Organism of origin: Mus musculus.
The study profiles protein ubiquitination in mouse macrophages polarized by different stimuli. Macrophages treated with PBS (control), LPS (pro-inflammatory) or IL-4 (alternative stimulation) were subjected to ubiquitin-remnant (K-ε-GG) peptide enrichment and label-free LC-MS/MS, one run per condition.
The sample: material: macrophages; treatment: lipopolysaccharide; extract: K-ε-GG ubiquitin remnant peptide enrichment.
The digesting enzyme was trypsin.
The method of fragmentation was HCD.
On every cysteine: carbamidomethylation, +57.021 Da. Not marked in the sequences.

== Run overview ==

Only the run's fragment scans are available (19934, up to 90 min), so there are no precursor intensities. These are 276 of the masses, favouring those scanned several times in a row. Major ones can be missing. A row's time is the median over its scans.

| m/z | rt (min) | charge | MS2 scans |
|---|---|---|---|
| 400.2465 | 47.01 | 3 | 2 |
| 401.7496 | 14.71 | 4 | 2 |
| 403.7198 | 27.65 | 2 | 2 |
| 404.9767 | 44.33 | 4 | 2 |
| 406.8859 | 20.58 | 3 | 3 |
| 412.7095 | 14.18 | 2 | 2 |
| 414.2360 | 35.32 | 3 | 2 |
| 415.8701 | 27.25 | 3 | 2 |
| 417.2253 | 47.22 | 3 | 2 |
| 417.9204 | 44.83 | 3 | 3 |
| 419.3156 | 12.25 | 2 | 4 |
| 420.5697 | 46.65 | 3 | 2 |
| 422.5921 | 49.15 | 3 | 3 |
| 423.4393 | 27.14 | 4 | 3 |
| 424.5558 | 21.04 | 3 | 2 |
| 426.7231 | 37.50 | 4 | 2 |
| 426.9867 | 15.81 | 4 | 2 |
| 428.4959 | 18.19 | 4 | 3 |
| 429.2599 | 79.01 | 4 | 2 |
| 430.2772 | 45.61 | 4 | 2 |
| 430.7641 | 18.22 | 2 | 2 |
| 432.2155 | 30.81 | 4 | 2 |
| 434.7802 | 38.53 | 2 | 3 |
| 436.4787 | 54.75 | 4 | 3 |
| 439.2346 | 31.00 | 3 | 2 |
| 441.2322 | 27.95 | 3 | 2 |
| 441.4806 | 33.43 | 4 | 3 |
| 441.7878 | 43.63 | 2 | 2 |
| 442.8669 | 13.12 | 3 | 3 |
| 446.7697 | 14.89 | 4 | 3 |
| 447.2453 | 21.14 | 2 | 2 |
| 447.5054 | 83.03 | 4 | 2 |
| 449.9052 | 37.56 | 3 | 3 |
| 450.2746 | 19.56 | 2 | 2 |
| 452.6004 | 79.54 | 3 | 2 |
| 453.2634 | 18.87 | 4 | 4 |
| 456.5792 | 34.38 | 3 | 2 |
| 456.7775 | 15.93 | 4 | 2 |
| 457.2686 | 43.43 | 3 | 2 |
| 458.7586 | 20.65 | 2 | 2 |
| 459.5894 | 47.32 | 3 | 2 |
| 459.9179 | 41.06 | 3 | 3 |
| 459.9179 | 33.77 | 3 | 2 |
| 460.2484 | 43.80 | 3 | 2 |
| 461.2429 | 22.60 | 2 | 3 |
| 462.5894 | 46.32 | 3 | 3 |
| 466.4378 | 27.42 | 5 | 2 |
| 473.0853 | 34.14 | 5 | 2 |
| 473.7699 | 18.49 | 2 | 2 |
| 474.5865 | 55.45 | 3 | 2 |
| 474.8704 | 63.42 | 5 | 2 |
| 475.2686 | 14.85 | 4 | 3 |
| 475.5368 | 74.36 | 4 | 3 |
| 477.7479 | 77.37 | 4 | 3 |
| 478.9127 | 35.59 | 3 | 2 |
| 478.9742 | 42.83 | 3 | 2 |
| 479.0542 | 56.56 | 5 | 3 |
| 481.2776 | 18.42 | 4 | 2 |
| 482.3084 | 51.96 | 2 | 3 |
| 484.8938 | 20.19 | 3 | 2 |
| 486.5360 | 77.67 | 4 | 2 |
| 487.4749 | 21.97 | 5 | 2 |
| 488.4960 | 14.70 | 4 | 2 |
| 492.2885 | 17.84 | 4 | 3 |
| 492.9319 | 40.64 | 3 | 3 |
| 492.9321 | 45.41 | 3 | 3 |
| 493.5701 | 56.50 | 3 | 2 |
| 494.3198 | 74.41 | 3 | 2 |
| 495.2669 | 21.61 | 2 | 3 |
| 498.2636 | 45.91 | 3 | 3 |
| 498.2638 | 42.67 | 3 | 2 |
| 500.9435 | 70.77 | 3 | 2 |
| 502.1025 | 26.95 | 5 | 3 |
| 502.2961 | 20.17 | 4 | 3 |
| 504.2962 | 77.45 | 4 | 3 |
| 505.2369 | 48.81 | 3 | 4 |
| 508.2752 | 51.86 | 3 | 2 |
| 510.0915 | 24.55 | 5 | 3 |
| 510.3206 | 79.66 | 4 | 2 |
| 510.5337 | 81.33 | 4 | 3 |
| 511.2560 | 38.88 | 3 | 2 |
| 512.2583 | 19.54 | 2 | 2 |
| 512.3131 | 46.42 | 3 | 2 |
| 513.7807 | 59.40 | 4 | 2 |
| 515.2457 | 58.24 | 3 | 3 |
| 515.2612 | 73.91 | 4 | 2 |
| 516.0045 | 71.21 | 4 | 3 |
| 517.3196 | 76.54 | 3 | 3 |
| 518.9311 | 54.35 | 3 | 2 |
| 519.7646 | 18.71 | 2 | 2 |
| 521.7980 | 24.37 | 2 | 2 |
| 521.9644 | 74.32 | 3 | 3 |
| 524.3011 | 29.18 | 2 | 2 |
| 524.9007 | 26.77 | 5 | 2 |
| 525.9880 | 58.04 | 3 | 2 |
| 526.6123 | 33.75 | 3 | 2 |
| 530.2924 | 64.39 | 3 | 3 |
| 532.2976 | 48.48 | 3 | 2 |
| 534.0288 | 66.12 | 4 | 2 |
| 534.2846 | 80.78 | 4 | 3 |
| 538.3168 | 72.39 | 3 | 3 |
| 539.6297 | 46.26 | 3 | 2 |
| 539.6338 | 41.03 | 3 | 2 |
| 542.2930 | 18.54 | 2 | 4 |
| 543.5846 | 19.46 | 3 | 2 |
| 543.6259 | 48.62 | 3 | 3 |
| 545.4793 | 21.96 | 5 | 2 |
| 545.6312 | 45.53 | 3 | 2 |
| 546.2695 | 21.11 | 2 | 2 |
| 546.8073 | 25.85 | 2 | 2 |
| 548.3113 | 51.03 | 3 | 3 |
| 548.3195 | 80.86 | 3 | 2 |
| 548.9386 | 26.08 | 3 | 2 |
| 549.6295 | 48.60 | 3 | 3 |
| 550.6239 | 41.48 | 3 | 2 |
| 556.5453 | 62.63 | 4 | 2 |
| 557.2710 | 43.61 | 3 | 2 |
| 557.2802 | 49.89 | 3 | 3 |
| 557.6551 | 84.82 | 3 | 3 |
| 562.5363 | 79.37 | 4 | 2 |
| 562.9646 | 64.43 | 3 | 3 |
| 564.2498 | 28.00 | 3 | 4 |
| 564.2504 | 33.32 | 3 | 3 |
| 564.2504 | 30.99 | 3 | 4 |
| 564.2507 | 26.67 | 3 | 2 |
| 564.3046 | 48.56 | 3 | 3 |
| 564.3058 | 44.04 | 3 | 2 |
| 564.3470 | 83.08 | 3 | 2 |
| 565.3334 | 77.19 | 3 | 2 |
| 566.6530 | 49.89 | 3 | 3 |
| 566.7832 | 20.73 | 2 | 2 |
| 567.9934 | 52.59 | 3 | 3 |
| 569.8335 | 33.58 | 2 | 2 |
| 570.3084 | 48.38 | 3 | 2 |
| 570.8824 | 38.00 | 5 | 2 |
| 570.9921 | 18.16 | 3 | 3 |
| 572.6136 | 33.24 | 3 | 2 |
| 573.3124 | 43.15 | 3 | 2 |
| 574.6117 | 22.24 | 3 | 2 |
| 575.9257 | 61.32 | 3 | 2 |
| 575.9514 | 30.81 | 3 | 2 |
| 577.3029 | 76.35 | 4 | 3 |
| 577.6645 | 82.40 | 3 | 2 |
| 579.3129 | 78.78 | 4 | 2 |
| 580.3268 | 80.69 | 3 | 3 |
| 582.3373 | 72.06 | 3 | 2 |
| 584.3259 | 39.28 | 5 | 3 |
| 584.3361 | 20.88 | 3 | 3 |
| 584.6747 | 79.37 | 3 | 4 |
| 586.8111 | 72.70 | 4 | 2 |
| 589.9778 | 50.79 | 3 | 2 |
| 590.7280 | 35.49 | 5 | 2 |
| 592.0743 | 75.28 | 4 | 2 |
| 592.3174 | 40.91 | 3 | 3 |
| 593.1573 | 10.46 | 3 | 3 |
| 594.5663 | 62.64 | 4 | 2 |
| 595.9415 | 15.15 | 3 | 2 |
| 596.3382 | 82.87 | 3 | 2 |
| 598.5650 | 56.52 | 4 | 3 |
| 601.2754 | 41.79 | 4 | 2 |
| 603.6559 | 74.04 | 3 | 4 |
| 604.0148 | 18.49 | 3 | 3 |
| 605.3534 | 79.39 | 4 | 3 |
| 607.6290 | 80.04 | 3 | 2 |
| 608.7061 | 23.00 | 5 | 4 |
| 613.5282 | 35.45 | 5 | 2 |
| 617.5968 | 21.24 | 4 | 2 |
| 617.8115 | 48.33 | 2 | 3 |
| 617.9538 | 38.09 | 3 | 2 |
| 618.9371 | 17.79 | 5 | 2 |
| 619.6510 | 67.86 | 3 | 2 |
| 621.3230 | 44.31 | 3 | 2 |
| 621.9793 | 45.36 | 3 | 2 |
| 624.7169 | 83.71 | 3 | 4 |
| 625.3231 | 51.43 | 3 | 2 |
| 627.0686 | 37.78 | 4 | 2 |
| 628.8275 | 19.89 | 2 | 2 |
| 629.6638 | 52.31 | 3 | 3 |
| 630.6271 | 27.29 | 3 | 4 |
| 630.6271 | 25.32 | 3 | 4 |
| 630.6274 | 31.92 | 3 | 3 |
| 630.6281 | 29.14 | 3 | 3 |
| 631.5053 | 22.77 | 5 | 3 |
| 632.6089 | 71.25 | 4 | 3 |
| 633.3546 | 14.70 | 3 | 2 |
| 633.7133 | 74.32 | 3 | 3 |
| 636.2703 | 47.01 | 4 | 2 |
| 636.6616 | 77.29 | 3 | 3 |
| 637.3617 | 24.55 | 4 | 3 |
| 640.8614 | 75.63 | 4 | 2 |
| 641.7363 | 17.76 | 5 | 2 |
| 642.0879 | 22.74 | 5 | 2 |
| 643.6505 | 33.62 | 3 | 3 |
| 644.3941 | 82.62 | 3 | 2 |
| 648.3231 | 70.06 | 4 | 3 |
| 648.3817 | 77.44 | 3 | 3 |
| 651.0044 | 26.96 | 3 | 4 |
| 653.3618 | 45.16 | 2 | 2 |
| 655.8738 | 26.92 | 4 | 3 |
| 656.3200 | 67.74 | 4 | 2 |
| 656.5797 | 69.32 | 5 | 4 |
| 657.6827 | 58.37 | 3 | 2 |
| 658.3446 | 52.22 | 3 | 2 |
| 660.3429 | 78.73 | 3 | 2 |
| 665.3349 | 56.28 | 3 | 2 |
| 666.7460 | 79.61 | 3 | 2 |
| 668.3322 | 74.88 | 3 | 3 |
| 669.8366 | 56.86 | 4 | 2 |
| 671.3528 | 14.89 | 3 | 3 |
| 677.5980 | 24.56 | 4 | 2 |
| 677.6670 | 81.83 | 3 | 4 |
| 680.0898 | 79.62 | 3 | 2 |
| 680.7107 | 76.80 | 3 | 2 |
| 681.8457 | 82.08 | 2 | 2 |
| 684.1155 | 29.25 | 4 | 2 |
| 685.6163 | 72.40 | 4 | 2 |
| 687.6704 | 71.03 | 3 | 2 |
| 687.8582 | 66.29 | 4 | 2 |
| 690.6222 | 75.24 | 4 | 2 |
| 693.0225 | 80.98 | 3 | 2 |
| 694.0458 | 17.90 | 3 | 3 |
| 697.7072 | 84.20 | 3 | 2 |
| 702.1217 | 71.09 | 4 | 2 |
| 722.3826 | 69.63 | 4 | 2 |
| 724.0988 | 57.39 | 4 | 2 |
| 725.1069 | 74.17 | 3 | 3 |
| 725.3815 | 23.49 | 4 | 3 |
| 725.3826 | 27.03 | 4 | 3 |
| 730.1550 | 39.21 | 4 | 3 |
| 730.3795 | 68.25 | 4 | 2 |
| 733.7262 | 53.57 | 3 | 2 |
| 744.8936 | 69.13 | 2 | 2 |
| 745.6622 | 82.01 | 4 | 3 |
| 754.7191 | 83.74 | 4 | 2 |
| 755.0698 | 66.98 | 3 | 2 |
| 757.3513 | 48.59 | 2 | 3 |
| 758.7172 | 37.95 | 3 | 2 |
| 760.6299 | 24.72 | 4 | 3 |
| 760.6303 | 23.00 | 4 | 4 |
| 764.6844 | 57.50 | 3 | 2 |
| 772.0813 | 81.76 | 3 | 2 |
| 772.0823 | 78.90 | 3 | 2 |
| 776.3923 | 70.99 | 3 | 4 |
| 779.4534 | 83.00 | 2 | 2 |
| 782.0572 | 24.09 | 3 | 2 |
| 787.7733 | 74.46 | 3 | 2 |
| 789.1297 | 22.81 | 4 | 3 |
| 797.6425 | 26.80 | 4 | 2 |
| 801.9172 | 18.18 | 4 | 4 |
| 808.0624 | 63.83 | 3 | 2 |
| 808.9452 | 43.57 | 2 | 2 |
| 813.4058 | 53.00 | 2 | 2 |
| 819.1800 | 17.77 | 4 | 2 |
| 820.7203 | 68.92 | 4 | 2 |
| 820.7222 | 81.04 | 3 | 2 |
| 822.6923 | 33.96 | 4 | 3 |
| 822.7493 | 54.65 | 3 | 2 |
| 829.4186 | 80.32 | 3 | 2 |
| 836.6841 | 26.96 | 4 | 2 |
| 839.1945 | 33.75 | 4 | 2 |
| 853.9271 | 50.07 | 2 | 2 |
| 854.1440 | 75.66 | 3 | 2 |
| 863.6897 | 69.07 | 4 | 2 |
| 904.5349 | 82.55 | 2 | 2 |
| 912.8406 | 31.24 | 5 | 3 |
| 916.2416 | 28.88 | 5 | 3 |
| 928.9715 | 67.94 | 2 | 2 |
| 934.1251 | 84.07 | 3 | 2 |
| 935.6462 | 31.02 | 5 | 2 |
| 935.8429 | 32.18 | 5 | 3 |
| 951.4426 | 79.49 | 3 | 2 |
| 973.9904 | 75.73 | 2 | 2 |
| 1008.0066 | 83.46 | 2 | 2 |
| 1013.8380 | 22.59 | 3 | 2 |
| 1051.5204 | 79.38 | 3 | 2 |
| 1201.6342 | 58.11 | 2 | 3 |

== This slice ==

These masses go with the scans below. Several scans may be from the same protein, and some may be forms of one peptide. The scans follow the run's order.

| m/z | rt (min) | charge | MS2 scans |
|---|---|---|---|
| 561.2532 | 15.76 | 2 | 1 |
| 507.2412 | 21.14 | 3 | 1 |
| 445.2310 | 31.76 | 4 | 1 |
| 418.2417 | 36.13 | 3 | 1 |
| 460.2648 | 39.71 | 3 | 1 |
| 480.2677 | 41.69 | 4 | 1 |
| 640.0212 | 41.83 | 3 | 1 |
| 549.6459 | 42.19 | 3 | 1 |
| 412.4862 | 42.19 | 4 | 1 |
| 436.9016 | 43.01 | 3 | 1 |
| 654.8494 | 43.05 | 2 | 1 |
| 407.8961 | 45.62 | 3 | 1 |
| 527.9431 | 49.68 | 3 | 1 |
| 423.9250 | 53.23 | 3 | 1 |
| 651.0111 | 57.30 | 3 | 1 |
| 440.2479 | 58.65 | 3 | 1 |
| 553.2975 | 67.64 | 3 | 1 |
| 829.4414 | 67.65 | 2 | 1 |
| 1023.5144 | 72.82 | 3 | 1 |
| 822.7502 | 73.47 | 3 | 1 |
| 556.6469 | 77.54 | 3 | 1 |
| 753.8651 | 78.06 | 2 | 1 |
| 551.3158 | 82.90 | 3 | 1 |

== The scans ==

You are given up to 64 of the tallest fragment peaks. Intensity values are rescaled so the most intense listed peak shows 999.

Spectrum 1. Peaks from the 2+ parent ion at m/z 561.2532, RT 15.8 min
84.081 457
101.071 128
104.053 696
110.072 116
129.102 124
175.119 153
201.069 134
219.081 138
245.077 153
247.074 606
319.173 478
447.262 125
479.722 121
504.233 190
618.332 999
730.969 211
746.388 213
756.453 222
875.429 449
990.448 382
Explained peaks: 175.119 (y1 +R), 319.173 (y3 +GS), 618.332 (y5 +GK(+114.04)), 746.388 (y6 +Q), 875.429 (y7 +E), 990.448 (y8 +D), 247.074 (b2 +MD), 219.081 (a2), 245.077 (internal-DE), 101.071 (imm(Q)), 104.053 (imm(M))
Candidates, best first:
1) MDEQGK(+114.04)GSR, 99%
Protein: Src kinase-associated phosphoprotein 2 (Skap2, Q3UND0)

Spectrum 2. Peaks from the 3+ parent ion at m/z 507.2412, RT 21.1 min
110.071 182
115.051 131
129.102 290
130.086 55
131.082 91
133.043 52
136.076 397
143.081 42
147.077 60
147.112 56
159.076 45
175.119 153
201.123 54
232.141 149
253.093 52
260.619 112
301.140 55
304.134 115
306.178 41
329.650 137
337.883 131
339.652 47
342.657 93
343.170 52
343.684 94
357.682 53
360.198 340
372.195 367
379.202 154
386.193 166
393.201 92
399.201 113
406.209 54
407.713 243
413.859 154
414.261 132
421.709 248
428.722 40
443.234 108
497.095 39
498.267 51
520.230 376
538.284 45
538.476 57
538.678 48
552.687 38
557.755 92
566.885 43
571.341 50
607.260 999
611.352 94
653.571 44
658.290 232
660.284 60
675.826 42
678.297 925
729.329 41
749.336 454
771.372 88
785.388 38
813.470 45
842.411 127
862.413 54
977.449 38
Explained peaks: 175.119 (y1 +R), 232.141 (y2 +G), 360.198 (y3 +Q), 520.230 (y4 +C), 260.619 (y4(2+)), 607.260 (y5 +S), 304.134 (y5(2+)), 678.297 (y6 +A), 339.652 (y6(2+)), 749.336 (y7 +A), 862.413 (y8 +L), 977.449 (y9 +D), 557.755 (y10(2+) +H), 406.209 (b2 +YK(+114.04)), 658.290 (b4 +HD), 329.650 (b4(2+)), 771.372 (b5 +L), 386.193 (b5(2+)), 842.411 (b6 +A), 421.709 (b6(2+)), 343.170 (y3-NH3), 660.284 (y6-H2O), 131.082 (internal-AS-CO), 143.081 (internal-AA), 159.076 (internal-AS), 253.093 (internal-HD), 110.071 (imm(H)), 133.043 (imm(C(cam))), 136.076 (imm(Y))
Candidates, best first:
1) YK(+114.04)HDLAASCQGR, 99%
Protein: Dermatan-sulfate epimerase (Dse, Q8BLI4)

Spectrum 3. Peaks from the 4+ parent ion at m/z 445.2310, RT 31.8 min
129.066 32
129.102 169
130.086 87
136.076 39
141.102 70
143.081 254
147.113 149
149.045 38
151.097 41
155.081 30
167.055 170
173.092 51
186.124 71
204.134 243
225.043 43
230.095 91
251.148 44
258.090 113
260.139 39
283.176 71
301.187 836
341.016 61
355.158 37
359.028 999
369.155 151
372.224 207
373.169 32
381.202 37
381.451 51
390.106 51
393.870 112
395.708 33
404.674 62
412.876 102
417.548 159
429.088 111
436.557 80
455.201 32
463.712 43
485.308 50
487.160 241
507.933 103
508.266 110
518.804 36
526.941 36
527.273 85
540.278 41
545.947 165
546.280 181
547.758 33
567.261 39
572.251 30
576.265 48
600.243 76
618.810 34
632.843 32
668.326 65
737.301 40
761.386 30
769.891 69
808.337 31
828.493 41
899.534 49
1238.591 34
Explained peaks: 147.113 (y1 +K), 204.134 (y2 +G), 301.187 (y3 +P), 151.097 (y3(2+)), 372.224 (y4 +A), 485.308 (y5 +L), 828.493 (y7 +TK(+114.04)), 899.534 (y8 +A), 769.891 (y13(2+)), 545.947 (y14(3+) +P), 143.081 (b2 +AA), 129.102 (y1-H2O), 130.086 (y1-NH3), 186.124 (y2-H2O), 283.176 (y3-H2O), 390.106 (internal-CND), 487.160 (internal-PCND), 600.243 (internal-PCNDL), 737.301 (internal-PCNDLH), 546.280 (y14(3+) iso1)
Candidates, best first:
1) AAPCNDLHATK(+114.04)LAPGK, 99%
Protein: Serine/threonine-protein kinase pim-1 (Pim1, P06803)

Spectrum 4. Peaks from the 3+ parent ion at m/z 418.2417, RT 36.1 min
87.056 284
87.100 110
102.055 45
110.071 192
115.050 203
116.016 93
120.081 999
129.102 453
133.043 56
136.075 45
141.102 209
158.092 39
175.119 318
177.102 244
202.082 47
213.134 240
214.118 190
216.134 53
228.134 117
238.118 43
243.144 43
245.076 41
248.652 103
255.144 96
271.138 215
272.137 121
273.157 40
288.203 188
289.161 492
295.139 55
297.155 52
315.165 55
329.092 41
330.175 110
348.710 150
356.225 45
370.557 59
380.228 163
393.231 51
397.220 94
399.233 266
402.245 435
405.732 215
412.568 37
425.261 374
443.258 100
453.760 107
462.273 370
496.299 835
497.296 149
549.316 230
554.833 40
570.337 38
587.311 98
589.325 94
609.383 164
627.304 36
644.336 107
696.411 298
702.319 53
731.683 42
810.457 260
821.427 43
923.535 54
Explained peaks: 175.119 (y1 +R), 288.203 (y2 +L), 425.261 (y3 +H), 213.134 (y3(2+)), 496.299 (y4 +A), 248.652 (y4(2+)), 609.383 (y5 +L), 696.411 (y6 +S), 348.710 (y6(2+)), 810.457 (y7 +N), 405.732 (y7(2+)), 923.535 (y8 +I), 462.273 (y8(2+)), 330.175 (b2 +SK(+114.04)), 443.258 (b3 +I), 644.336 (b5 +NS), 158.092 (y1-NH3), 397.220 (y7-NH3(2+)), 453.760 (y8-NH3(2+)), 627.304 (b5-NH3), 412.568 (p-NH3(3+)), 202.082 (internal-NS), 228.134 (internal-IN), 297.155 (internal-INS-H2O), 315.165 (internal-INS), 87.056 (imm(N)), 110.071 (imm(H))
Candidates, best first:
1) SK(+114.04)INSLAHLR, 99%
Protein: Serine/threonine-protein kinase pim-1 (Pim1, P06803)

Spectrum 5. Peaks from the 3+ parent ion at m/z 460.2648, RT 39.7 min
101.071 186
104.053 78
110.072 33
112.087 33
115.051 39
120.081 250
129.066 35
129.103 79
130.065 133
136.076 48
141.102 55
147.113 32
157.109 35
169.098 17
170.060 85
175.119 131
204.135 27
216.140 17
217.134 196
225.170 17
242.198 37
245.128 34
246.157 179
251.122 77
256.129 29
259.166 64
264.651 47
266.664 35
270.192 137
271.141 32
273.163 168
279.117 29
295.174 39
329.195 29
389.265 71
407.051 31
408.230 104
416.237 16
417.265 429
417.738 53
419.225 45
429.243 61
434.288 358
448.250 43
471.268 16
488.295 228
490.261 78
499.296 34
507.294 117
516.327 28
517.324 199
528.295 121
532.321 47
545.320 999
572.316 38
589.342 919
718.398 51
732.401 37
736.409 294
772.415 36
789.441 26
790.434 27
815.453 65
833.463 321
Explained peaks: 175.119 (y1 +R), 246.157 (y2 +A), 488.295 (y3 +K(+114.04)), 589.342 (y4 +T), 295.174 (y4(2+)), 736.409 (y5 +F), 833.463 (y6 +P), 270.192 (b2 +RI), 417.265 (b3 +F), 545.320 (b4 +Q), 273.163 (b4(2+)), 789.441 (b6 +PF), 157.109 (y1-H2O), 471.268 (y3-NH3), 572.316 (y4-NH3), 718.398 (y5-H2O), 815.453 (y6-H2O), 408.230 (y6-H2O(2+)), 528.295 (b4-NH3), 264.651 (b4-NH3(2+)), 772.415 (b6-NH3), 242.198 (a2), 389.265 (a3), 517.324 (a4), 217.134 (internal-PF-CO), 245.128 (internal-PF), 101.071 (imm(Q)), 112.087 (imm(R-NH3)), 120.081 (imm(F))
Candidates, best first:
1) RIFQPFTK(+114.04)AR at M+1, 99%
Protein: Sodium/nucleoside cotransporter 2 (Slc28a2, O88627)

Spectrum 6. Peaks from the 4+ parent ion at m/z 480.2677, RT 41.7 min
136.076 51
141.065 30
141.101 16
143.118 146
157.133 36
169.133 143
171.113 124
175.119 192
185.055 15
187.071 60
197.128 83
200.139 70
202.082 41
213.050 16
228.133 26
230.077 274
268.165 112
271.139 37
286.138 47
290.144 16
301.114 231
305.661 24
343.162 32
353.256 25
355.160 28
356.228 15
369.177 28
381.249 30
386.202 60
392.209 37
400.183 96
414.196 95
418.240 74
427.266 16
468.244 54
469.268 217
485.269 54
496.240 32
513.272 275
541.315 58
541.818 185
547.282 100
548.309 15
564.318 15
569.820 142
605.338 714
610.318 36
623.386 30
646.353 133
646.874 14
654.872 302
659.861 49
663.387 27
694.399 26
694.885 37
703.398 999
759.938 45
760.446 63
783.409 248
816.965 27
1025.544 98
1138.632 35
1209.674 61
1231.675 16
Explained peaks: 175.119 (y1 +R), 290.144 (y2 +D), 418.240 (y3 +K), 547.282 (y4 +E), 646.353 (y5 +V), 783.409 (y6 +H), 392.209 (y6(2+)), 1025.544 (y7 +K(+114.04)), 1138.632 (y8 +I), 569.820 (y8(2+)), 1209.674 (y9 +A), 605.338 (y9(2+)), 654.872 (y10(2+) +V), 703.398 (y11(2+) +P), 469.268 (y11(3+)), 759.938 (y12(2+) +L), 816.965 (y13(2+) +N), 171.113 (b2 +VA), 286.138 (b3 +D), 400.183 (b4 +N), 610.318 (b6 +LP), 694.399 (y11-H2O(2+)), 694.885 (y11-NH3(2+)), 496.240 (b5-NH3), 143.118 (a2), 169.133 (internal-PV-CO), 187.071 (internal-AD), 197.128 (internal-PV), 200.139 (internal-NL-CO), 202.082 (internal-DN-CO), 228.133 (internal-NL), 230.077 (internal-DN), 268.165 (internal-PVA), 301.114 (internal-ADN), 343.162 (internal-DNL), 356.228 (internal-IK(+114.04)), 381.249 (internal-LPVA), 414.196 (internal-ADNL), 427.266 (internal-AIK(+114.04)), 623.386 (internal-PVAIK(+114.04)), 760.446 (internal-PVAIK(+114.04)H)
Candidates, best first:
1) VADNLPVAIK(+114.04)HVEKDR, 99%
Protein: Serine/threonine-protein kinase pim-1 (Pim1, P06803)

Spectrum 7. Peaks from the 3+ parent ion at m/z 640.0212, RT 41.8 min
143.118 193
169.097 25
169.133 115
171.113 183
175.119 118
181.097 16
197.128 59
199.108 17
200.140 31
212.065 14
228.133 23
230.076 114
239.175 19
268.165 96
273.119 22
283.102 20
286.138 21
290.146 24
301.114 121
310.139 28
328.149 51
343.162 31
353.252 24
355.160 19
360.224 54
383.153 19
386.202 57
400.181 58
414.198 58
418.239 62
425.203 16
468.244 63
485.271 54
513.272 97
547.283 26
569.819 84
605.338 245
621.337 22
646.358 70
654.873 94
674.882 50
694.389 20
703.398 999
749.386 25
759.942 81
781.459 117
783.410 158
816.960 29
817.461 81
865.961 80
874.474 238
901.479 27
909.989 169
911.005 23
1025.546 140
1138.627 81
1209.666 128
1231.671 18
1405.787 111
The same neutral mass as scan 6, at another charge and at about the same time. Shared peaks include that scan's y8, y8(2+), y9, y9(2+), y10(2+), y11(2+), y12(2+) and y13(2+).
Explained peaks: 175.119 (y1 +R), 290.146 (y2 +D), 418.239 (y3 +K), 547.283 (y4 +E), 646.358 (y5 +V), 783.410 (y6 +H), 1025.546 (y7 +K(+114.04)), 1138.627 (y8 +I), 569.819 (y8(2+)), 1209.666 (y9 +A), 605.338 (y9(2+)), 654.873 (y10(2+) +V), 1405.787 (y11 +P), 703.398 (y11(2+)), 759.942 (y12(2+) +L), 816.960 (y13(2+) +N), 874.474 (y14(2+) +D), 909.989 (y15(2+) +A), 171.113 (b2 +VA), 286.138 (b3 +D), 400.181 (b4 +N), 513.272 (b5 +L), 273.119 (y2-NH3), 694.389 (y11-H2O(2+)), 865.961 (y14-NH3(2+)), 901.479 (y15-NH3(2+)), 383.153 (b4-NH3), 143.118 (a2), 485.271 (a5), 169.133 (internal-PV-CO), 197.128 (internal-PV), 200.140 (internal-NL-CO), 228.133 (internal-NL), 230.076 (internal-DN), 268.165 (internal-PVA), 301.114 (internal-ADN), 343.162 (internal-DNL), 414.198 (internal-ADNL)
Candidates, best first:
1) VADNLPVAIK(+114.04)HVEKDR, 99%
Protein: Serine/threonine-protein kinase pim-1 (Pim1, P06803)

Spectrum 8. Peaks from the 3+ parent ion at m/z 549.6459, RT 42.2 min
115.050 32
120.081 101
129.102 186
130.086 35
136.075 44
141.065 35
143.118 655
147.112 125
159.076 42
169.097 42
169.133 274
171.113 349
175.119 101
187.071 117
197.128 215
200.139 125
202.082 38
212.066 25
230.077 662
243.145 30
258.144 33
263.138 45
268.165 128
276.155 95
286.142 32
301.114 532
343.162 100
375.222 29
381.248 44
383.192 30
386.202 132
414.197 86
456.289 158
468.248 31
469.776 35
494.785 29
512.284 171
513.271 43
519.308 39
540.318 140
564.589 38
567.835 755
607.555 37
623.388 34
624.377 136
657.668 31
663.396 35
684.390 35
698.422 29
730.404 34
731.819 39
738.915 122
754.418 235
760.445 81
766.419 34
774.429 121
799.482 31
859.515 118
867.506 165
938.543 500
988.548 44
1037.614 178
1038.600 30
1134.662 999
Relative to scan 6, this peptide measures about 271.13 Da lighter. The peaks in common include that scan's b2 and b3. Moved by the same mass: that scan's y3 to 147.112 (y1 here), y4 to 276.155 (y2 here), y5 to 375.222 (y3 here), y6 to 512.284 (y4 here), y7 to 754.418 (y5 here).
Explained peaks: 147.112 (y1 +K), 276.155 (y2 +E), 375.222 (y3 +V), 512.284 (y4 +H), 754.418 (y5 +K(+114.04)), 867.506 (y6 +I), 938.543 (y7 +A), 469.776 (y7(2+)), 1037.614 (y8 +V), 519.308 (y8(2+)), 1134.662 (y9 +P), 567.835 (y9(2+)), 624.377 (y10(2+) +L), 738.915 (y12(2+) +DN), 774.429 (y13(2+) +A), 171.113 (b2 +VA), 286.142 (b3 +D), 513.271 (b5 +NL), 129.102 (y1-H2O), 130.086 (y1-NH3), 730.404 (y12-NH3(2+)), 143.118 (a2), 258.144 (a3), 159.076 (internal-AD-CO), 169.133 (internal-PV-CO), 187.071 (internal-AD), 197.128 (internal-PV), 202.082 (internal-DN-CO), 230.077 (internal-DN), 268.165 (internal-PVA), 301.114 (internal-ADN), 343.162 (internal-DNL), 381.248 (internal-LPVA), 414.197 (internal-ADNL), 623.388 (internal-PVAIK(+114.04)), 760.445 (internal-PVAIK(+114.04)H)
Candidates, best first:
1) VADNLPVAIK(+114.04)HVEK, 99%
Protein: Serine/threonine-protein kinase pim-1 (Pim1, P06803)

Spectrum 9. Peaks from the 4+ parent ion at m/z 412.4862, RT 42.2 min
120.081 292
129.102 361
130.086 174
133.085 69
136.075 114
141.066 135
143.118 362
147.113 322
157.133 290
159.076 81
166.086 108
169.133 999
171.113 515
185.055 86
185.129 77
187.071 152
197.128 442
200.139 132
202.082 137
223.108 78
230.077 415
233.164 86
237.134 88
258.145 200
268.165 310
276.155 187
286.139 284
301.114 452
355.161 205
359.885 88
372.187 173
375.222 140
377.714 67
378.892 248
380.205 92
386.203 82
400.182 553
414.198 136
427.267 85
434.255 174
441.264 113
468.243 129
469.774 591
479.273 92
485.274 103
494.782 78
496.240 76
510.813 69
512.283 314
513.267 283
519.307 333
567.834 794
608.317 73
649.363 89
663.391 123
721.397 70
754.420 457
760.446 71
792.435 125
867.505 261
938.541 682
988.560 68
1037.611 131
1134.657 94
Same neutral mass as scan 8, in a different charge state and at about the same time. Recurring here: scan 8's y5, y6, y7, y7(2+), y8, y8(2+), y9 and y9(2+).
Explained peaks: 147.113 (y1 +K), 276.155 (y2 +E), 375.222 (y3 +V), 512.283 (y4 +H), 754.420 (y5 +K(+114.04)), 377.714 (y5(2+)), 867.505 (y6 +I), 434.255 (y6(2+)), 938.541 (y7 +A), 469.774 (y7(2+)), 1037.611 (y8 +V), 519.307 (y8(2+)), 1134.657 (y9 +P), 567.834 (y9(2+)), 378.892 (y9(3+)), 171.113 (b2 +VA), 286.139 (b3 +D), 400.182 (b4 +N), 513.267 (b5 +L), 129.102 (y1-H2O), 130.086 (y1-NH3), 496.240 (b5-NH3), 143.118 (a2), 258.145 (a3), 372.187 (a4), 485.274 (a5), 157.133 (internal-AI-CO), 159.076 (internal-AD-CO), 169.133 (internal-PV-CO), 185.129 (internal-AI), 187.071 (internal-AD), 197.128 (internal-PV), 202.082 (internal-DN-CO), 230.077 (internal-DN), 237.134 (internal-HV), 268.165 (internal-PVA), 301.114 (internal-ADN), 380.205 (internal-K(+114.04)H), 414.198 (internal-ADNL), 427.267 (internal-AIK(+114.04)), 479.273 (internal-K(+114.04)HV), 608.317 (internal-K(+114.04)HVE), 760.446 (internal-PVAIK(+114.04)H)
Candidates, best first:
1) VADNLPVAIK(+114.04)HVEK, 99%
Protein: Serine/threonine-protein kinase pim-1 (Pim1, P06803)

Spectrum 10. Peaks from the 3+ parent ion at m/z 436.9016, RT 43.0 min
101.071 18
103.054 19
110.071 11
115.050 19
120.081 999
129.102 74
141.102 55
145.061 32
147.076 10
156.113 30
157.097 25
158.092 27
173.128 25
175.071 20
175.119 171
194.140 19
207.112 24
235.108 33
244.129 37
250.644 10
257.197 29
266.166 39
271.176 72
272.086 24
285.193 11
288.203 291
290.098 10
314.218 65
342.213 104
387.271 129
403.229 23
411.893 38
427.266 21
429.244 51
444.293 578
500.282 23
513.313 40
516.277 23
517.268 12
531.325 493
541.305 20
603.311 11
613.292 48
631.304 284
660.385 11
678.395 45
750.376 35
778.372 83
Explained peaks: 175.119 (y1 +R), 288.203 (y2 +I), 387.271 (y3 +V), 194.140 (y3(2+)), 444.293 (y4 +G), 531.325 (y5 +S), 266.166 (y5(2+)), 678.395 (y6 +F), 342.213 (b2 +K(+114.04)V), 429.244 (b3 +S), 516.277 (b4 +S), 631.304 (b5 +D), 778.372 (b6 +F), 158.092 (y1-NH3), 271.176 (y2-NH3), 427.266 (y4-NH3), 513.313 (y5-H2O), 660.385 (y6-H2O), 613.292 (b5-H2O), 314.218 (a2), 603.311 (a5), 750.376 (a6), 129.102 (internal-GV-CO), 145.061 (internal-SG), 147.076 (internal-SS-CO), 157.097 (internal-GV), 175.071 (internal-SS), 207.112 (internal-FS-CO), 235.108 (internal-FS), 244.129 (internal-SGV), 272.086 (internal-SSD-H2O), 290.098 (internal-SSD), 120.081 (imm(F))
Candidates, best first:
1) K(+114.04)VSSDFSGVIR, 99%
Protein: Serine/threonine-protein kinase pim-1 (Pim1, P06803)

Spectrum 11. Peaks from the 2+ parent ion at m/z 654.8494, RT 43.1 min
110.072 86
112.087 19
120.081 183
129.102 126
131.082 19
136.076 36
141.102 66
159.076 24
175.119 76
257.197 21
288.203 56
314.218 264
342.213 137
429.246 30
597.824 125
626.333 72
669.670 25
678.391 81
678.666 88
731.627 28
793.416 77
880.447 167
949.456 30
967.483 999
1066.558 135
The same neutral mass as scan 10, in a different charge state and at about the same time. The peaks in common include that scan's b2, b3, y1, y2 and y6.
Explained peaks: 175.119 (y1 +R), 288.203 (y2 +I), 678.391 (y6), 793.416 (y7 +D), 880.447 (y8 +S), 967.483 (y9 +S), 1066.558 (y10 +V), 342.213 (b2 +K(+114.04)V), 429.246 (b3 +S), 314.218 (a2), 112.087 (imm(R-NH3)), 120.081 (imm(F))
Candidates, best first:
1) K(+114.04)VSSDFSGVIR, 99%
Protein: Serine/threonine-protein kinase pim-1 (Pim1, P06803)

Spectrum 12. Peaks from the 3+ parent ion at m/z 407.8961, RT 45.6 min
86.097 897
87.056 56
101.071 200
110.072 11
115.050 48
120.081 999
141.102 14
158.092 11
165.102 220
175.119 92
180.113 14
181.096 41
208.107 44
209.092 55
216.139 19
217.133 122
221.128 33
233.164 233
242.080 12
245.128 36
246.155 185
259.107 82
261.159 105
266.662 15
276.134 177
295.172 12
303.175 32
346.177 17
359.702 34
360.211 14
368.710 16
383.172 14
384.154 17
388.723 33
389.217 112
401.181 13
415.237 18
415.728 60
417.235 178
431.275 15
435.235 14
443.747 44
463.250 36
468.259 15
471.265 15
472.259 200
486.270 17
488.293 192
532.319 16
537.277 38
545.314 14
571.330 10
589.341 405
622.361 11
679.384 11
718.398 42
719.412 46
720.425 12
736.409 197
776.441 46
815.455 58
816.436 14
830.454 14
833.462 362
Explained peaks: 175.119 (y1 +R), 246.155 (y2 +A), 488.293 (y3 +K(+114.04)), 589.341 (y4 +T), 295.172 (y4(2+)), 736.409 (y5 +F), 368.710 (y5(2+)), 833.462 (y6 +P), 417.235 (y6(2+)), 261.159 (b2 +IF), 389.217 (b3 +Q), 486.270 (b4 +P), 158.092 (y1-NH3), 471.265 (y3-NH3), 571.330 (y4-H2O), 718.398 (y5-H2O), 359.702 (y5-H2O(2+)), 815.455 (y6-H2O), 816.436 (y6-NH3), 472.259 (y7-H2O(2+)), 468.259 (b4-H2O), 233.164 (a2), 217.133 (internal-PF-CO), 245.128 (internal-PF), 276.134 (internal-FQ), 346.177 (internal-PFT), 86.097 (imm(L/I)), 101.071 (imm(Q)), 120.081 (imm(F))
Candidates, best first:
1) IFQPFTK(+114.04)AR, 99%
Protein: Sodium/nucleoside cotransporter 2 (Slc28a2, O88627)

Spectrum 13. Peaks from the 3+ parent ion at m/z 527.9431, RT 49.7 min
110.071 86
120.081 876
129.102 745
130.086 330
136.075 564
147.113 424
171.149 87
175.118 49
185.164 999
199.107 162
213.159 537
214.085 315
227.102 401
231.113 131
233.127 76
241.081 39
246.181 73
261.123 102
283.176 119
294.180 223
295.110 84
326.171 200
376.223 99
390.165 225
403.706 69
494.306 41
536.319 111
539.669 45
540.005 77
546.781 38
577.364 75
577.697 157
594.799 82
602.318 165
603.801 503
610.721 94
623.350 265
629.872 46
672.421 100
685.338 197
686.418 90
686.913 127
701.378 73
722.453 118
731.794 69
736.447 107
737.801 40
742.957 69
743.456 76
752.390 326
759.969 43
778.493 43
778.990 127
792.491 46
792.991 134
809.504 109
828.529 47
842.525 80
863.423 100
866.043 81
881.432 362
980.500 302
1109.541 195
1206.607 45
Explained peaks: 147.113 (y1 +K), 294.180 (y2 +F), 536.319 (y3 +K(+114.04)), 623.350 (y4 +S), 752.390 (y5 +E), 881.432 (y6 +E), 980.500 (y7 +V), 1109.541 (y8 +E), 1206.607 (y9 +P), 603.801 (y9(2+)), 685.338 (y10(2+) +Y), 213.159 (b2 +LV), 376.223 (b3 +Y), 602.318 (b5 +PE), 701.378 (b6 +V), 129.102 (y1-H2O), 130.086 (y1-NH3), 863.423 (y6-H2O), 594.799 (y9-H2O(2+)), 185.164 (a2), 199.107 (internal-PE-CO), 227.102 (internal-PE), 233.127 (internal-YP-CO), 261.123 (internal-YP), 326.171 (internal-PEV), 390.165 (internal-YPE), 120.081 (imm(F)), 136.075 (imm(Y))
Candidates, best first:
1) LVYPEVEESK(+114.04)FK, 99%
Protein: Sodium/nucleoside cotransporter 2 (Slc28a2, O88627)

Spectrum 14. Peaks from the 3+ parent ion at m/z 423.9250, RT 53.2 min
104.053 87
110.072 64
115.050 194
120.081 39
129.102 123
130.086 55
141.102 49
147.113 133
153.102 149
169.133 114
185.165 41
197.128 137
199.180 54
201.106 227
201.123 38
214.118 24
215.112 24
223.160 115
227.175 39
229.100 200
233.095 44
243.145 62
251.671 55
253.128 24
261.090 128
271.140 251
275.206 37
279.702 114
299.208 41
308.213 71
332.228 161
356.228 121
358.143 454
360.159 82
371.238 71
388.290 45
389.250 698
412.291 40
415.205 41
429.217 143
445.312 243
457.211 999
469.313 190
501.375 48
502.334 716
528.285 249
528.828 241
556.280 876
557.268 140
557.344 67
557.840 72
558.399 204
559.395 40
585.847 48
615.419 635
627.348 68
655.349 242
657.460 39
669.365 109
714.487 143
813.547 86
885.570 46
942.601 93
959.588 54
Explained peaks: 147.113 (y1 +K), 389.250 (y2 +K(+114.04)), 502.334 (y3 +L), 251.671 (y3(2+)), 615.419 (y4 +L), 308.213 (y4(2+)), 714.487 (y5 +V), 813.547 (y6 +V), 942.601 (y7 +E), 585.847 (y9(2+) +PM), 197.128 (b2 +VP), 457.211 (b4 +ME), 556.280 (b5 +V), 655.349 (b6 +V), 129.102 (y1-H2O), 130.086 (y1-NH3), 371.238 (y2-H2O), 169.133 (a2), 429.217 (a4), 528.285 (a5), 199.180 (internal-LL-CO), 201.106 (internal-PM-CO), 227.175 (internal-LL), 229.100 (internal-PM), 233.095 (internal-ME-CO), 261.090 (internal-ME), 356.228 (internal-LK(+114.04)), 358.143 (internal-PME), 360.159 (internal-MEV), 469.313 (internal-LLK(+114.04)), 669.365 (internal-PMEVVL), 104.053 (imm(M))
Candidates, best first:
1) VPMEVVLLK(+114.04)K, 99%
Protein: Serine/threonine-protein kinase pim-1 (Pim1, P06803)

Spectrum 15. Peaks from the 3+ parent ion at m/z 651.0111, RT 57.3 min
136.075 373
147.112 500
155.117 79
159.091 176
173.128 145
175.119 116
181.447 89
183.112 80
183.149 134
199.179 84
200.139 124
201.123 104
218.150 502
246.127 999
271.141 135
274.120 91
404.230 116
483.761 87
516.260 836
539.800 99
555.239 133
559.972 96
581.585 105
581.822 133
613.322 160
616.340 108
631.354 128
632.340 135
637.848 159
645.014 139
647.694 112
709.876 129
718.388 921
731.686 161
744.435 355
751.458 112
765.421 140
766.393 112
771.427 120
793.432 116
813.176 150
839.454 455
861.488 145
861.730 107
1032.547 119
Explained peaks: 147.112 (y1 +K), 218.150 (y2 +A), 404.230 (y3 +W), 631.354 (y5 +NL), 744.435 (y6 +L), 718.388 (y12(2+)), 839.454 (y13(2+) +K(+114.04)), 559.972 (y13(3+)), 274.120 (b2 +CL), 516.260 (b3 +K(+114.04)), 613.322 (b4 +P), 200.139 (y2-H2O), 201.123 (y2-NH3), 539.800 (y9-H2O(2+)), 709.876 (y12-NH3(2+)), 246.127 (a2), 645.014 (p-H2O(3+)), 159.091 (imm(W))
Candidates, best first:
1) CLK(+114.04)PLENTHLNLWAK, 99%
Protein: Sodium/nucleoside cotransporter 2 (Slc28a2, O88627)

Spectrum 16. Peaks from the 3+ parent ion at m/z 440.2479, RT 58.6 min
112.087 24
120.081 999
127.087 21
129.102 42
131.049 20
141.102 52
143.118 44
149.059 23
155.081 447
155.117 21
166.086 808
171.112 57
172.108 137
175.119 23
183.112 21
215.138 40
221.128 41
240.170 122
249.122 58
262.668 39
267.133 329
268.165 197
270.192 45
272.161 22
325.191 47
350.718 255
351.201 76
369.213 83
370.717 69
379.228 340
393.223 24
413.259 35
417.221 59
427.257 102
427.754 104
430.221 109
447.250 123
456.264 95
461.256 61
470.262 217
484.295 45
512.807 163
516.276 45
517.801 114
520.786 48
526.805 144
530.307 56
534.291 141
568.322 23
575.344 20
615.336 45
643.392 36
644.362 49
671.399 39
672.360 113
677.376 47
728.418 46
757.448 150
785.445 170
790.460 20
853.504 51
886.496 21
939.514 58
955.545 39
Explained peaks: none made
Candidates, best first: unassigned
Seems to contain ions of: M(+15.99)IRFILIQNR [z=3] - 175.119 (y1), 417.221 (y3), 530.307 (y4), 643.392 (y5), 677.376 (b5), 790.460 (b6)

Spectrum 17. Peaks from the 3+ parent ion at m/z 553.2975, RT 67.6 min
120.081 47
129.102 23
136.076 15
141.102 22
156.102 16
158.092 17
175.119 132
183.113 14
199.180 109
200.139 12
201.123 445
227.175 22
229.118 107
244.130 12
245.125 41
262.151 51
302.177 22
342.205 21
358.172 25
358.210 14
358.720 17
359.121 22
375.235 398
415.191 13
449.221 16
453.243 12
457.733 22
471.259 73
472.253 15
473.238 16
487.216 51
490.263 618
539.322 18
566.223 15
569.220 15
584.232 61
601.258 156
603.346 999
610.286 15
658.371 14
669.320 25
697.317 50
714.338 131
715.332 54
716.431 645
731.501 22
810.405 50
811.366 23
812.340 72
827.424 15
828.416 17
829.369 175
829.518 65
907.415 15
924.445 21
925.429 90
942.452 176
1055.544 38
Explained peaks: 175.119 (y1 +R), 262.151 (y2 +S), 375.235 (y3 +L), 490.263 (y4 +D), 603.346 (y5 +I), 302.177 (y5(2+)), 716.431 (y6 +L), 358.720 (y6(2+)), 829.518 (y7 +I), 229.118 (b2 +DI), 471.259 (b3 +K(+114.04)), 715.332 (b5 +DE), 829.369 (b6 +N), 415.191 (b6(2+)), 942.452 (b7 +I), 1055.544 (b8 +L), 158.092 (y1-NH3), 245.125 (y2-NH3), 358.210 (y3-NH3), 472.253 (y4-H2O), 473.238 (y4-NH3), 453.243 (b3-H2O), 697.317 (b5-H2O), 811.366 (b6-H2O), 812.340 (b6-NH3), 924.445 (b7-H2O), 925.429 (b7-NH3), 201.123 (a2), 199.180 (internal-IL-CO), 227.175 (internal-IL), 342.205 (internal-LID), 358.172 (internal-K(+114.04)D), 359.121 (internal-DEN), 487.216 (internal-K(+114.04)DE), 601.258 (internal-K(+114.04)DEN)
Candidates, best first:
1) DIK(+114.04)DENILIDLSR, 99%
Protein: Serine/threonine-protein kinase pim-1 (Pim1, P06803)

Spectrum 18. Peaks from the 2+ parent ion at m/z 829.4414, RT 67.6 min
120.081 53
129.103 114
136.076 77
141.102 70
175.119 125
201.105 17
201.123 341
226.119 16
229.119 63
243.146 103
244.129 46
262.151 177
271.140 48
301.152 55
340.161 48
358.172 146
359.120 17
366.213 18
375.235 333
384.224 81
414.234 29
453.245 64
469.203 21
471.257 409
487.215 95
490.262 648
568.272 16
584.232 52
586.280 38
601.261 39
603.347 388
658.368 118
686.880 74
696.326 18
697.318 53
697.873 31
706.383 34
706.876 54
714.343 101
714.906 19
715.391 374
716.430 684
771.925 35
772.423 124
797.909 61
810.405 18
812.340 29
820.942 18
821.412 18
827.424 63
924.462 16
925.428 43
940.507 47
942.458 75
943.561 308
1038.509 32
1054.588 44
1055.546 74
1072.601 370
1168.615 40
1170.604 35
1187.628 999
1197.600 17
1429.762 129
The same neutral mass as scan 17, at another charge and at about the same time. The peaks in common include scan 17's b7, b8, y1, y2, y3, y4, y5 and y6.
Explained peaks: 175.119 (y1 +R), 262.151 (y2 +S), 375.235 (y3 +L), 490.262 (y4 +D), 603.347 (y5 +I), 716.430 (y6 +L), 943.561 (y8 +NI), 1072.601 (y9 +E), 1187.628 (y10 +D), 1429.762 (y11 +K(+114.04)), 715.391 (y11(2+)), 771.925 (y12(2+) +I), 229.119 (b2 +DI), 471.257 (b3 +K(+114.04)), 586.280 (b4 +D), 942.458 (b7 +ENI), 1055.546 (b8 +L), 1168.615 (b9 +I), 1054.588 (y9-H2O), 1170.604 (y10-NH3), 706.383 (y11-H2O(2+)), 706.876 (y11-NH3(2+)), 453.245 (b3-H2O), 568.272 (b4-H2O), 697.318 (b5-H2O), 812.340 (b6-NH3), 925.428 (b7-NH3), 1038.509 (b8-NH3), 201.123 (a2), 358.172 (internal-K(+114.04)D), 359.120 (internal-DEN), 469.203 (internal-K(+114.04)DE-H2O), 487.215 (internal-K(+114.04)DE), 601.261 (internal-K(+114.04)DEN)
Candidates, best first:
1) DIK(+114.04)DENILIDLSR, 99%
Protein: Serine/threonine-protein kinase pim-1 (Pim1, P06803)

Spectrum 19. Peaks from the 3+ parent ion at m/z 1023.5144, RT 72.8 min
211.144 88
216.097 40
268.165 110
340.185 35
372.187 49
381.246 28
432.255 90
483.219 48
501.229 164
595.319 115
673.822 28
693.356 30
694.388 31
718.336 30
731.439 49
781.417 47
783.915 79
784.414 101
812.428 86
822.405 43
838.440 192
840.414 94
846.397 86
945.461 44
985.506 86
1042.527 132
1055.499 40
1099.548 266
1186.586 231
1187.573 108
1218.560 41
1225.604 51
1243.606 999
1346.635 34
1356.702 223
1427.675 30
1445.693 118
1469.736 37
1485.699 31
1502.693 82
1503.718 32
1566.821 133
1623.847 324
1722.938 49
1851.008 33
Explained peaks: 432.255 (y4), 595.319 (y5 +Y), 694.388 (y6 +V), 781.417 (y7 +S), 838.440 (y8 +G), 985.506 (y9 +F), 1042.527 (y10 +G), 1099.548 (y11 +G), 1186.586 (y12 +S), 1243.606 (y13 +G), 1356.702 (y14 +L), 1566.821 (y16 +PL), 783.915 (y16(2+)), 1623.847 (y17 +G), 812.428 (y17(2+)), 1722.938 (y18 +V), 372.187 (b2 +EK(+114.04)), 501.229 (b3 +E), 840.414 (b6 +PLE), 1055.499 (b8 +SQ), 1218.560 (b9 +Y), 1346.635 (b10 +Q), 673.822 (b10(2+)), 1445.693 (b11 +V), 1502.693 (b12 +G), 1225.604 (y13-H2O), 483.219 (b3-H2O), 693.356 (b5-H2O), 822.405 (b6-H2O), 1427.675 (b11-H2O), 1485.699 (b12-NH3), 211.144 (internal-PL), 216.097 (internal-SQ), 268.165 (internal-GPL), 340.185 (internal-EPL), 381.246 (internal-GPLL), 718.336 (internal-PLESQY), 784.414 (y16(2+) iso1)
Candidates, best first:
1) EK(+114.04)EPLESQYQVGPLLGSGGFGSVYSGIR, 99%
Protein: Serine/threonine-protein kinase pim-1 (Pim1, P06803)

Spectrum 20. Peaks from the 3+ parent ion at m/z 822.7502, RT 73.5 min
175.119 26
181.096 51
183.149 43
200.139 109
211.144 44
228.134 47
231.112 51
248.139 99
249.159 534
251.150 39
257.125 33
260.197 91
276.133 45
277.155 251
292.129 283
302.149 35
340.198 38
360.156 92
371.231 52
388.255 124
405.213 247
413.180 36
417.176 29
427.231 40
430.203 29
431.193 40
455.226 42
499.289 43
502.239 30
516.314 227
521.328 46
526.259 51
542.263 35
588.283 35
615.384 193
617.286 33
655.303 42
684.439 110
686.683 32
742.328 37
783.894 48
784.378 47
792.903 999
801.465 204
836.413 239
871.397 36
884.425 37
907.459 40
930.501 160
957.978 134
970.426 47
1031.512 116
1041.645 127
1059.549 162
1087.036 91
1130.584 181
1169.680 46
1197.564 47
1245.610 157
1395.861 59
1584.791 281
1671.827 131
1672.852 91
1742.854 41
Explained peaks: 260.197 (y2 +LK), 388.255 (y3 +Q), 516.314 (y4 +Q), 615.384 (y5 +V), 801.465 (y6 +W), 930.501 (y7 +E), 1059.549 (y8 +E), 1130.584 (y9 +A), 1245.610 (y10 +D), 1584.791 (y12 +PK(+114.04)), 792.903 (y12(2+)), 1671.827 (y13 +S), 836.413 (y13(2+)), 1742.854 (y14 +A), 907.459 (y15(2+) +A), 957.978 (y16(2+) +T), 1031.512 (y17(2+) +F), 277.155 (b2 +IY), 405.213 (b3 +Q), 371.231 (y3-NH3), 499.289 (y4-NH3), 783.894 (y12-H2O(2+)), 784.378 (y12-NH3(2+)), 1087.036 (y18-NH3(2+)), 249.159 (a2), 200.139 (internal-VQ-CO), 228.134 (internal-VQ), 248.139 (internal-QF-CO), 257.125 (internal-QQ), 276.133 (internal-QF), 292.129 (internal-YQ), 340.198 (internal-PK(+114.04)), 427.231 (internal-SPK(+114.04)), 455.226 (internal-PK(+114.04)D), 526.259 (internal-PK(+114.04)DA), 655.303 (internal-PK(+114.04)DAE)
Candidates, best first:
1) IYQFTAASPK(+114.04)DAEEWVQQLK, 99%
Protein: Src kinase-associated phosphoprotein 2 (Skap2, Q3UND0)

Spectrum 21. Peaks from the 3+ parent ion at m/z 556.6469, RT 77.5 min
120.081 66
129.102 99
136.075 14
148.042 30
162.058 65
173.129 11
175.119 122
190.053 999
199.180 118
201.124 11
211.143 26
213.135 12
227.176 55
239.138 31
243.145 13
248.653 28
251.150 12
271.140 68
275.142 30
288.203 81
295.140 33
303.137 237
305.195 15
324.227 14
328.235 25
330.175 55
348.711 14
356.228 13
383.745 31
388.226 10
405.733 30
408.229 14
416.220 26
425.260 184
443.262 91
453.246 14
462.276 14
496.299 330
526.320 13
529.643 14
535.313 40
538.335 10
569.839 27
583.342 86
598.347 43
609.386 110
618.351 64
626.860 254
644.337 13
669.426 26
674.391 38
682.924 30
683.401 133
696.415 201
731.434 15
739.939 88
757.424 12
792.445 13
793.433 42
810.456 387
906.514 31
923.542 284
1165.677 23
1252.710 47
Compared with scan 4, this peptide measures about 415.22 Da heavier. The peaks in common include scan 4's y4(2+), y5, y6, y6(2+), y7, y7(2+), y8 and y8(2+).
Explained peaks: 175.119 (y1 +R), 288.203 (y2 +L), 425.260 (y3 +H), 213.135 (y3(2+)), 496.299 (y4 +A), 248.653 (y4(2+)), 609.386 (y5 +L), 305.195 (y5(2+)), 696.415 (y6 +S), 348.711 (y6(2+)), 810.456 (y7 +N), 405.733 (y7(2+)), 923.542 (y8 +I), 462.276 (y8(2+)), 1165.677 (y9 +K(+114.04)), 583.342 (y9(2+)), 1252.710 (y10 +S), 626.860 (y10(2+)), 683.401 (y11(2+) +L), 739.939 (y12(2+) +L), 190.053 (b1 +(+42.01)-M(+15.99)), 303.137 (b2 +L), 416.220 (b3 +L), 792.445 (y7-H2O), 793.433 (y7-NH3), 906.514 (y8-NH3), 618.351 (y10-NH3(2+)), 674.391 (y11-H2O(2+)), 731.434 (y12-NH3(2+)), 239.138 (b2-CH4SO), 162.058 (a1), 275.142 (a2), 388.226 (a3), 535.313 (p-CH4SO(3+)), 173.129 (internal-LS-CO), 199.180 (internal-LL-CO), 201.124 (internal-LS), 227.176 (internal-LL), 251.150 (internal-HL), 328.235 (internal-K(+114.04)I-CO), 330.175 (internal-SK(+114.04)), 356.228 (internal-K(+114.04)I), 443.262 (internal-LSK(+114.04))
Candidates, best first:
1) (+42.01)-M(+15.99)LLSK(+114.04)INSLAHLR, 99%
Protein: Serine/threonine-protein kinase pim-1 (Pim1, P06803)

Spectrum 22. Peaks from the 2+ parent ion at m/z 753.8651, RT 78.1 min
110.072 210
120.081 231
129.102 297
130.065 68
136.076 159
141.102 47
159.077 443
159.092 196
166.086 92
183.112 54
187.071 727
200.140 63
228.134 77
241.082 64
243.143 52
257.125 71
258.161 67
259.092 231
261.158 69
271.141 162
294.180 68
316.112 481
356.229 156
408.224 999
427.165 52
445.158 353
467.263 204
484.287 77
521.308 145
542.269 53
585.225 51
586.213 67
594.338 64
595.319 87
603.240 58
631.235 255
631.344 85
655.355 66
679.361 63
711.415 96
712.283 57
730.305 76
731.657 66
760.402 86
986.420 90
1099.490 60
Explained peaks: 166.086 (y1 +F), 408.224 (y2 +K(+114.04)), 521.308 (y3 +L), 187.071 (b2 +DA), 316.112 (b3 +E), 445.158 (b4 +E), 631.235 (b5 +W), 730.305 (b6 +V), 986.420 (b8 +QQ), 760.402 (y5-NH3), 159.077 (a2), 603.240 (a5), 200.140 (internal-VQ-CO), 228.134 (internal-VQ), 241.082 (internal-EE-H2O), 257.125 (internal-QQ), 259.092 (internal-EE), 356.229 (internal-LK(+114.04)), 484.287 (internal-QLK(+114.04)), 542.269 (internal-WVQQ), 120.081 (imm(F)), 159.092 (imm(W))
Candidates, best first:
1) DAEEWVQQLK(+114.04)F, 99%
Protein: Src kinase-associated phosphoprotein 2 (Skap2, Q3UND0)

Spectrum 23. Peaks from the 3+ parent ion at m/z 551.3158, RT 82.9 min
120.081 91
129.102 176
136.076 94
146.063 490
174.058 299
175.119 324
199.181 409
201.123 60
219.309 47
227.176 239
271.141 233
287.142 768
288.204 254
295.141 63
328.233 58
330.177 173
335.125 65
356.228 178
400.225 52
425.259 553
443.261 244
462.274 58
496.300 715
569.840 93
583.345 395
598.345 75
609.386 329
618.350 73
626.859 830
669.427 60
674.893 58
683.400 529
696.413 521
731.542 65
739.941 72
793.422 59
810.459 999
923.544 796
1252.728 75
Relative to scan 21, this peptide measures about 15.99 Da lighter. Recurring here: scan 21's y7, y8, y8(2+), y9(2+), y10, y10(2+), y11(2+) and y12(2+). Shifted by that mass: that scan's b1 to 174.058, b2 to 287.142, b3 to 400.225.
Explained peaks: 175.119 (y1 +R), 288.204 (y2 +L), 425.259 (y3 +H), 496.300 (y4 +A), 609.386 (y5 +L), 696.413 (y6 +S), 810.459 (y7 +N), 923.544 (y8 +I), 462.274 (y8(2+)), 583.345 (y9(2+) +K(+114.04)), 1252.728 (y10 +S), 626.859 (y10(2+)), 683.400 (y11(2+) +L), 739.941 (y12(2+) +L), 174.058 (b1 +(+42.01)-M), 287.142 (b2 +L), 400.225 (b3 +L), 793.422 (y7-NH3), 618.350 (y10-NH3(2+)), 674.893 (y11-NH3(2+)), 146.063 (a1), 199.181 (internal-LL-CO), 201.123 (internal-LS), 227.176 (internal-LL), 328.233 (internal-K(+114.04)I-CO), 330.177 (internal-SK(+114.04)), 356.228 (internal-K(+114.04)I), 443.261 (internal-LSK(+114.04))
Candidates, best first:
1) (+42.01)-MLLSK(+114.04)INSLAHLR, 99%
Protein: Serine/threonine-protein kinase pim-1 (Pim1, P06803)

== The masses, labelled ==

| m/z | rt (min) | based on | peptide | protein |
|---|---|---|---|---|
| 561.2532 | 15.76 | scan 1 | MDEQGK(+114.04)GSR | Skap2 |
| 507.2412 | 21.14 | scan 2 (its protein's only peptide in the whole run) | YK(+114.04)HDLAASCQGR | Dse (rests on one peptide) |
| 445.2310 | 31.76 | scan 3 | AAPCNDLHATK(+114.04)LAPGK | Pim1 |
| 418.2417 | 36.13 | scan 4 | SK(+114.04)INSLAHLR | Pim1 |
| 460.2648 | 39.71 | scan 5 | RIFQPFTK(+114.04)AR at M+1 | Slc28a2 |
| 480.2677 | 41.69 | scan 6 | VADNLPVAIK(+114.04)HVEKDR | Pim1 |
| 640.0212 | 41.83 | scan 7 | VADNLPVAIK(+114.04)HVEKDR | Pim1 |
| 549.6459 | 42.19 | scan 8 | VADNLPVAIK(+114.04)HVEK | Pim1 |
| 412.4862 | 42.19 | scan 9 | VADNLPVAIK(+114.04)HVEK | Pim1 |
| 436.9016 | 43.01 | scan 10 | K(+114.04)VSSDFSGVIR | Pim1 |
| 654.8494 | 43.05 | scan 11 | K(+114.04)VSSDFSGVIR | Pim1 |
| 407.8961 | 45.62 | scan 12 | IFQPFTK(+114.04)AR | Slc28a2 |
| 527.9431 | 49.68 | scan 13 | LVYPEVEESK(+114.04)FK | Slc28a2 |
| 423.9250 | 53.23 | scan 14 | VPMEVVLLK(+114.04)K | Pim1 |
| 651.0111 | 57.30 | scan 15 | CLK(+114.04)PLENTHLNLWAK | Slc28a2 |
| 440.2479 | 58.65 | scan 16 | not assigned | - |
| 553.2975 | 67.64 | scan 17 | DIK(+114.04)DENILIDLSR | Pim1 |
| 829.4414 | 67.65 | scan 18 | DIK(+114.04)DENILIDLSR | Pim1 |
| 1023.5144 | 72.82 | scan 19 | EK(+114.04)EPLESQYQVGPLLGSGGFGSVYSGIR | Pim1 |
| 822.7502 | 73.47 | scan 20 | IYQFTAASPK(+114.04)DAEEWVQQLK | Skap2 |
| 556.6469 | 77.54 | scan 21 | (+42.01)-M(+15.99)LLSK(+114.04)INSLAHLR | Pim1 |
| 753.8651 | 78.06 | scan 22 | DAEEWVQQLK(+114.04)F | Skap2 |
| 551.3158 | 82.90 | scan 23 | (+42.01)-MLLSK(+114.04)INSLAHLR | Pim1 |

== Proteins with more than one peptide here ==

- Scans 1, 20 and 22: 3 peptides of Src kinase-associated phosphoprotein 2 (Skap2, Q3UND0). These scans cover residues 196-216 and 275-283 of its 358 residues.
- Scans 3, 4, 6, 7, 8, 9, 10, 11, 14, 17, 18, 19, 21 and 23: 9 peptides of Serine/threonine-protein kinase pim-1 (Pim1, P06803). These scans cover residues 1-73, 86-105 and 167-179 of its 313 residues.
- Scans 5, 12, 13 and 15: 4 peptides of Sodium/nucleoside cotransporter 2 (Slc28a2, O88627). These scans cover residues 60-69, 136-150 and 381-392 of its 660 residues.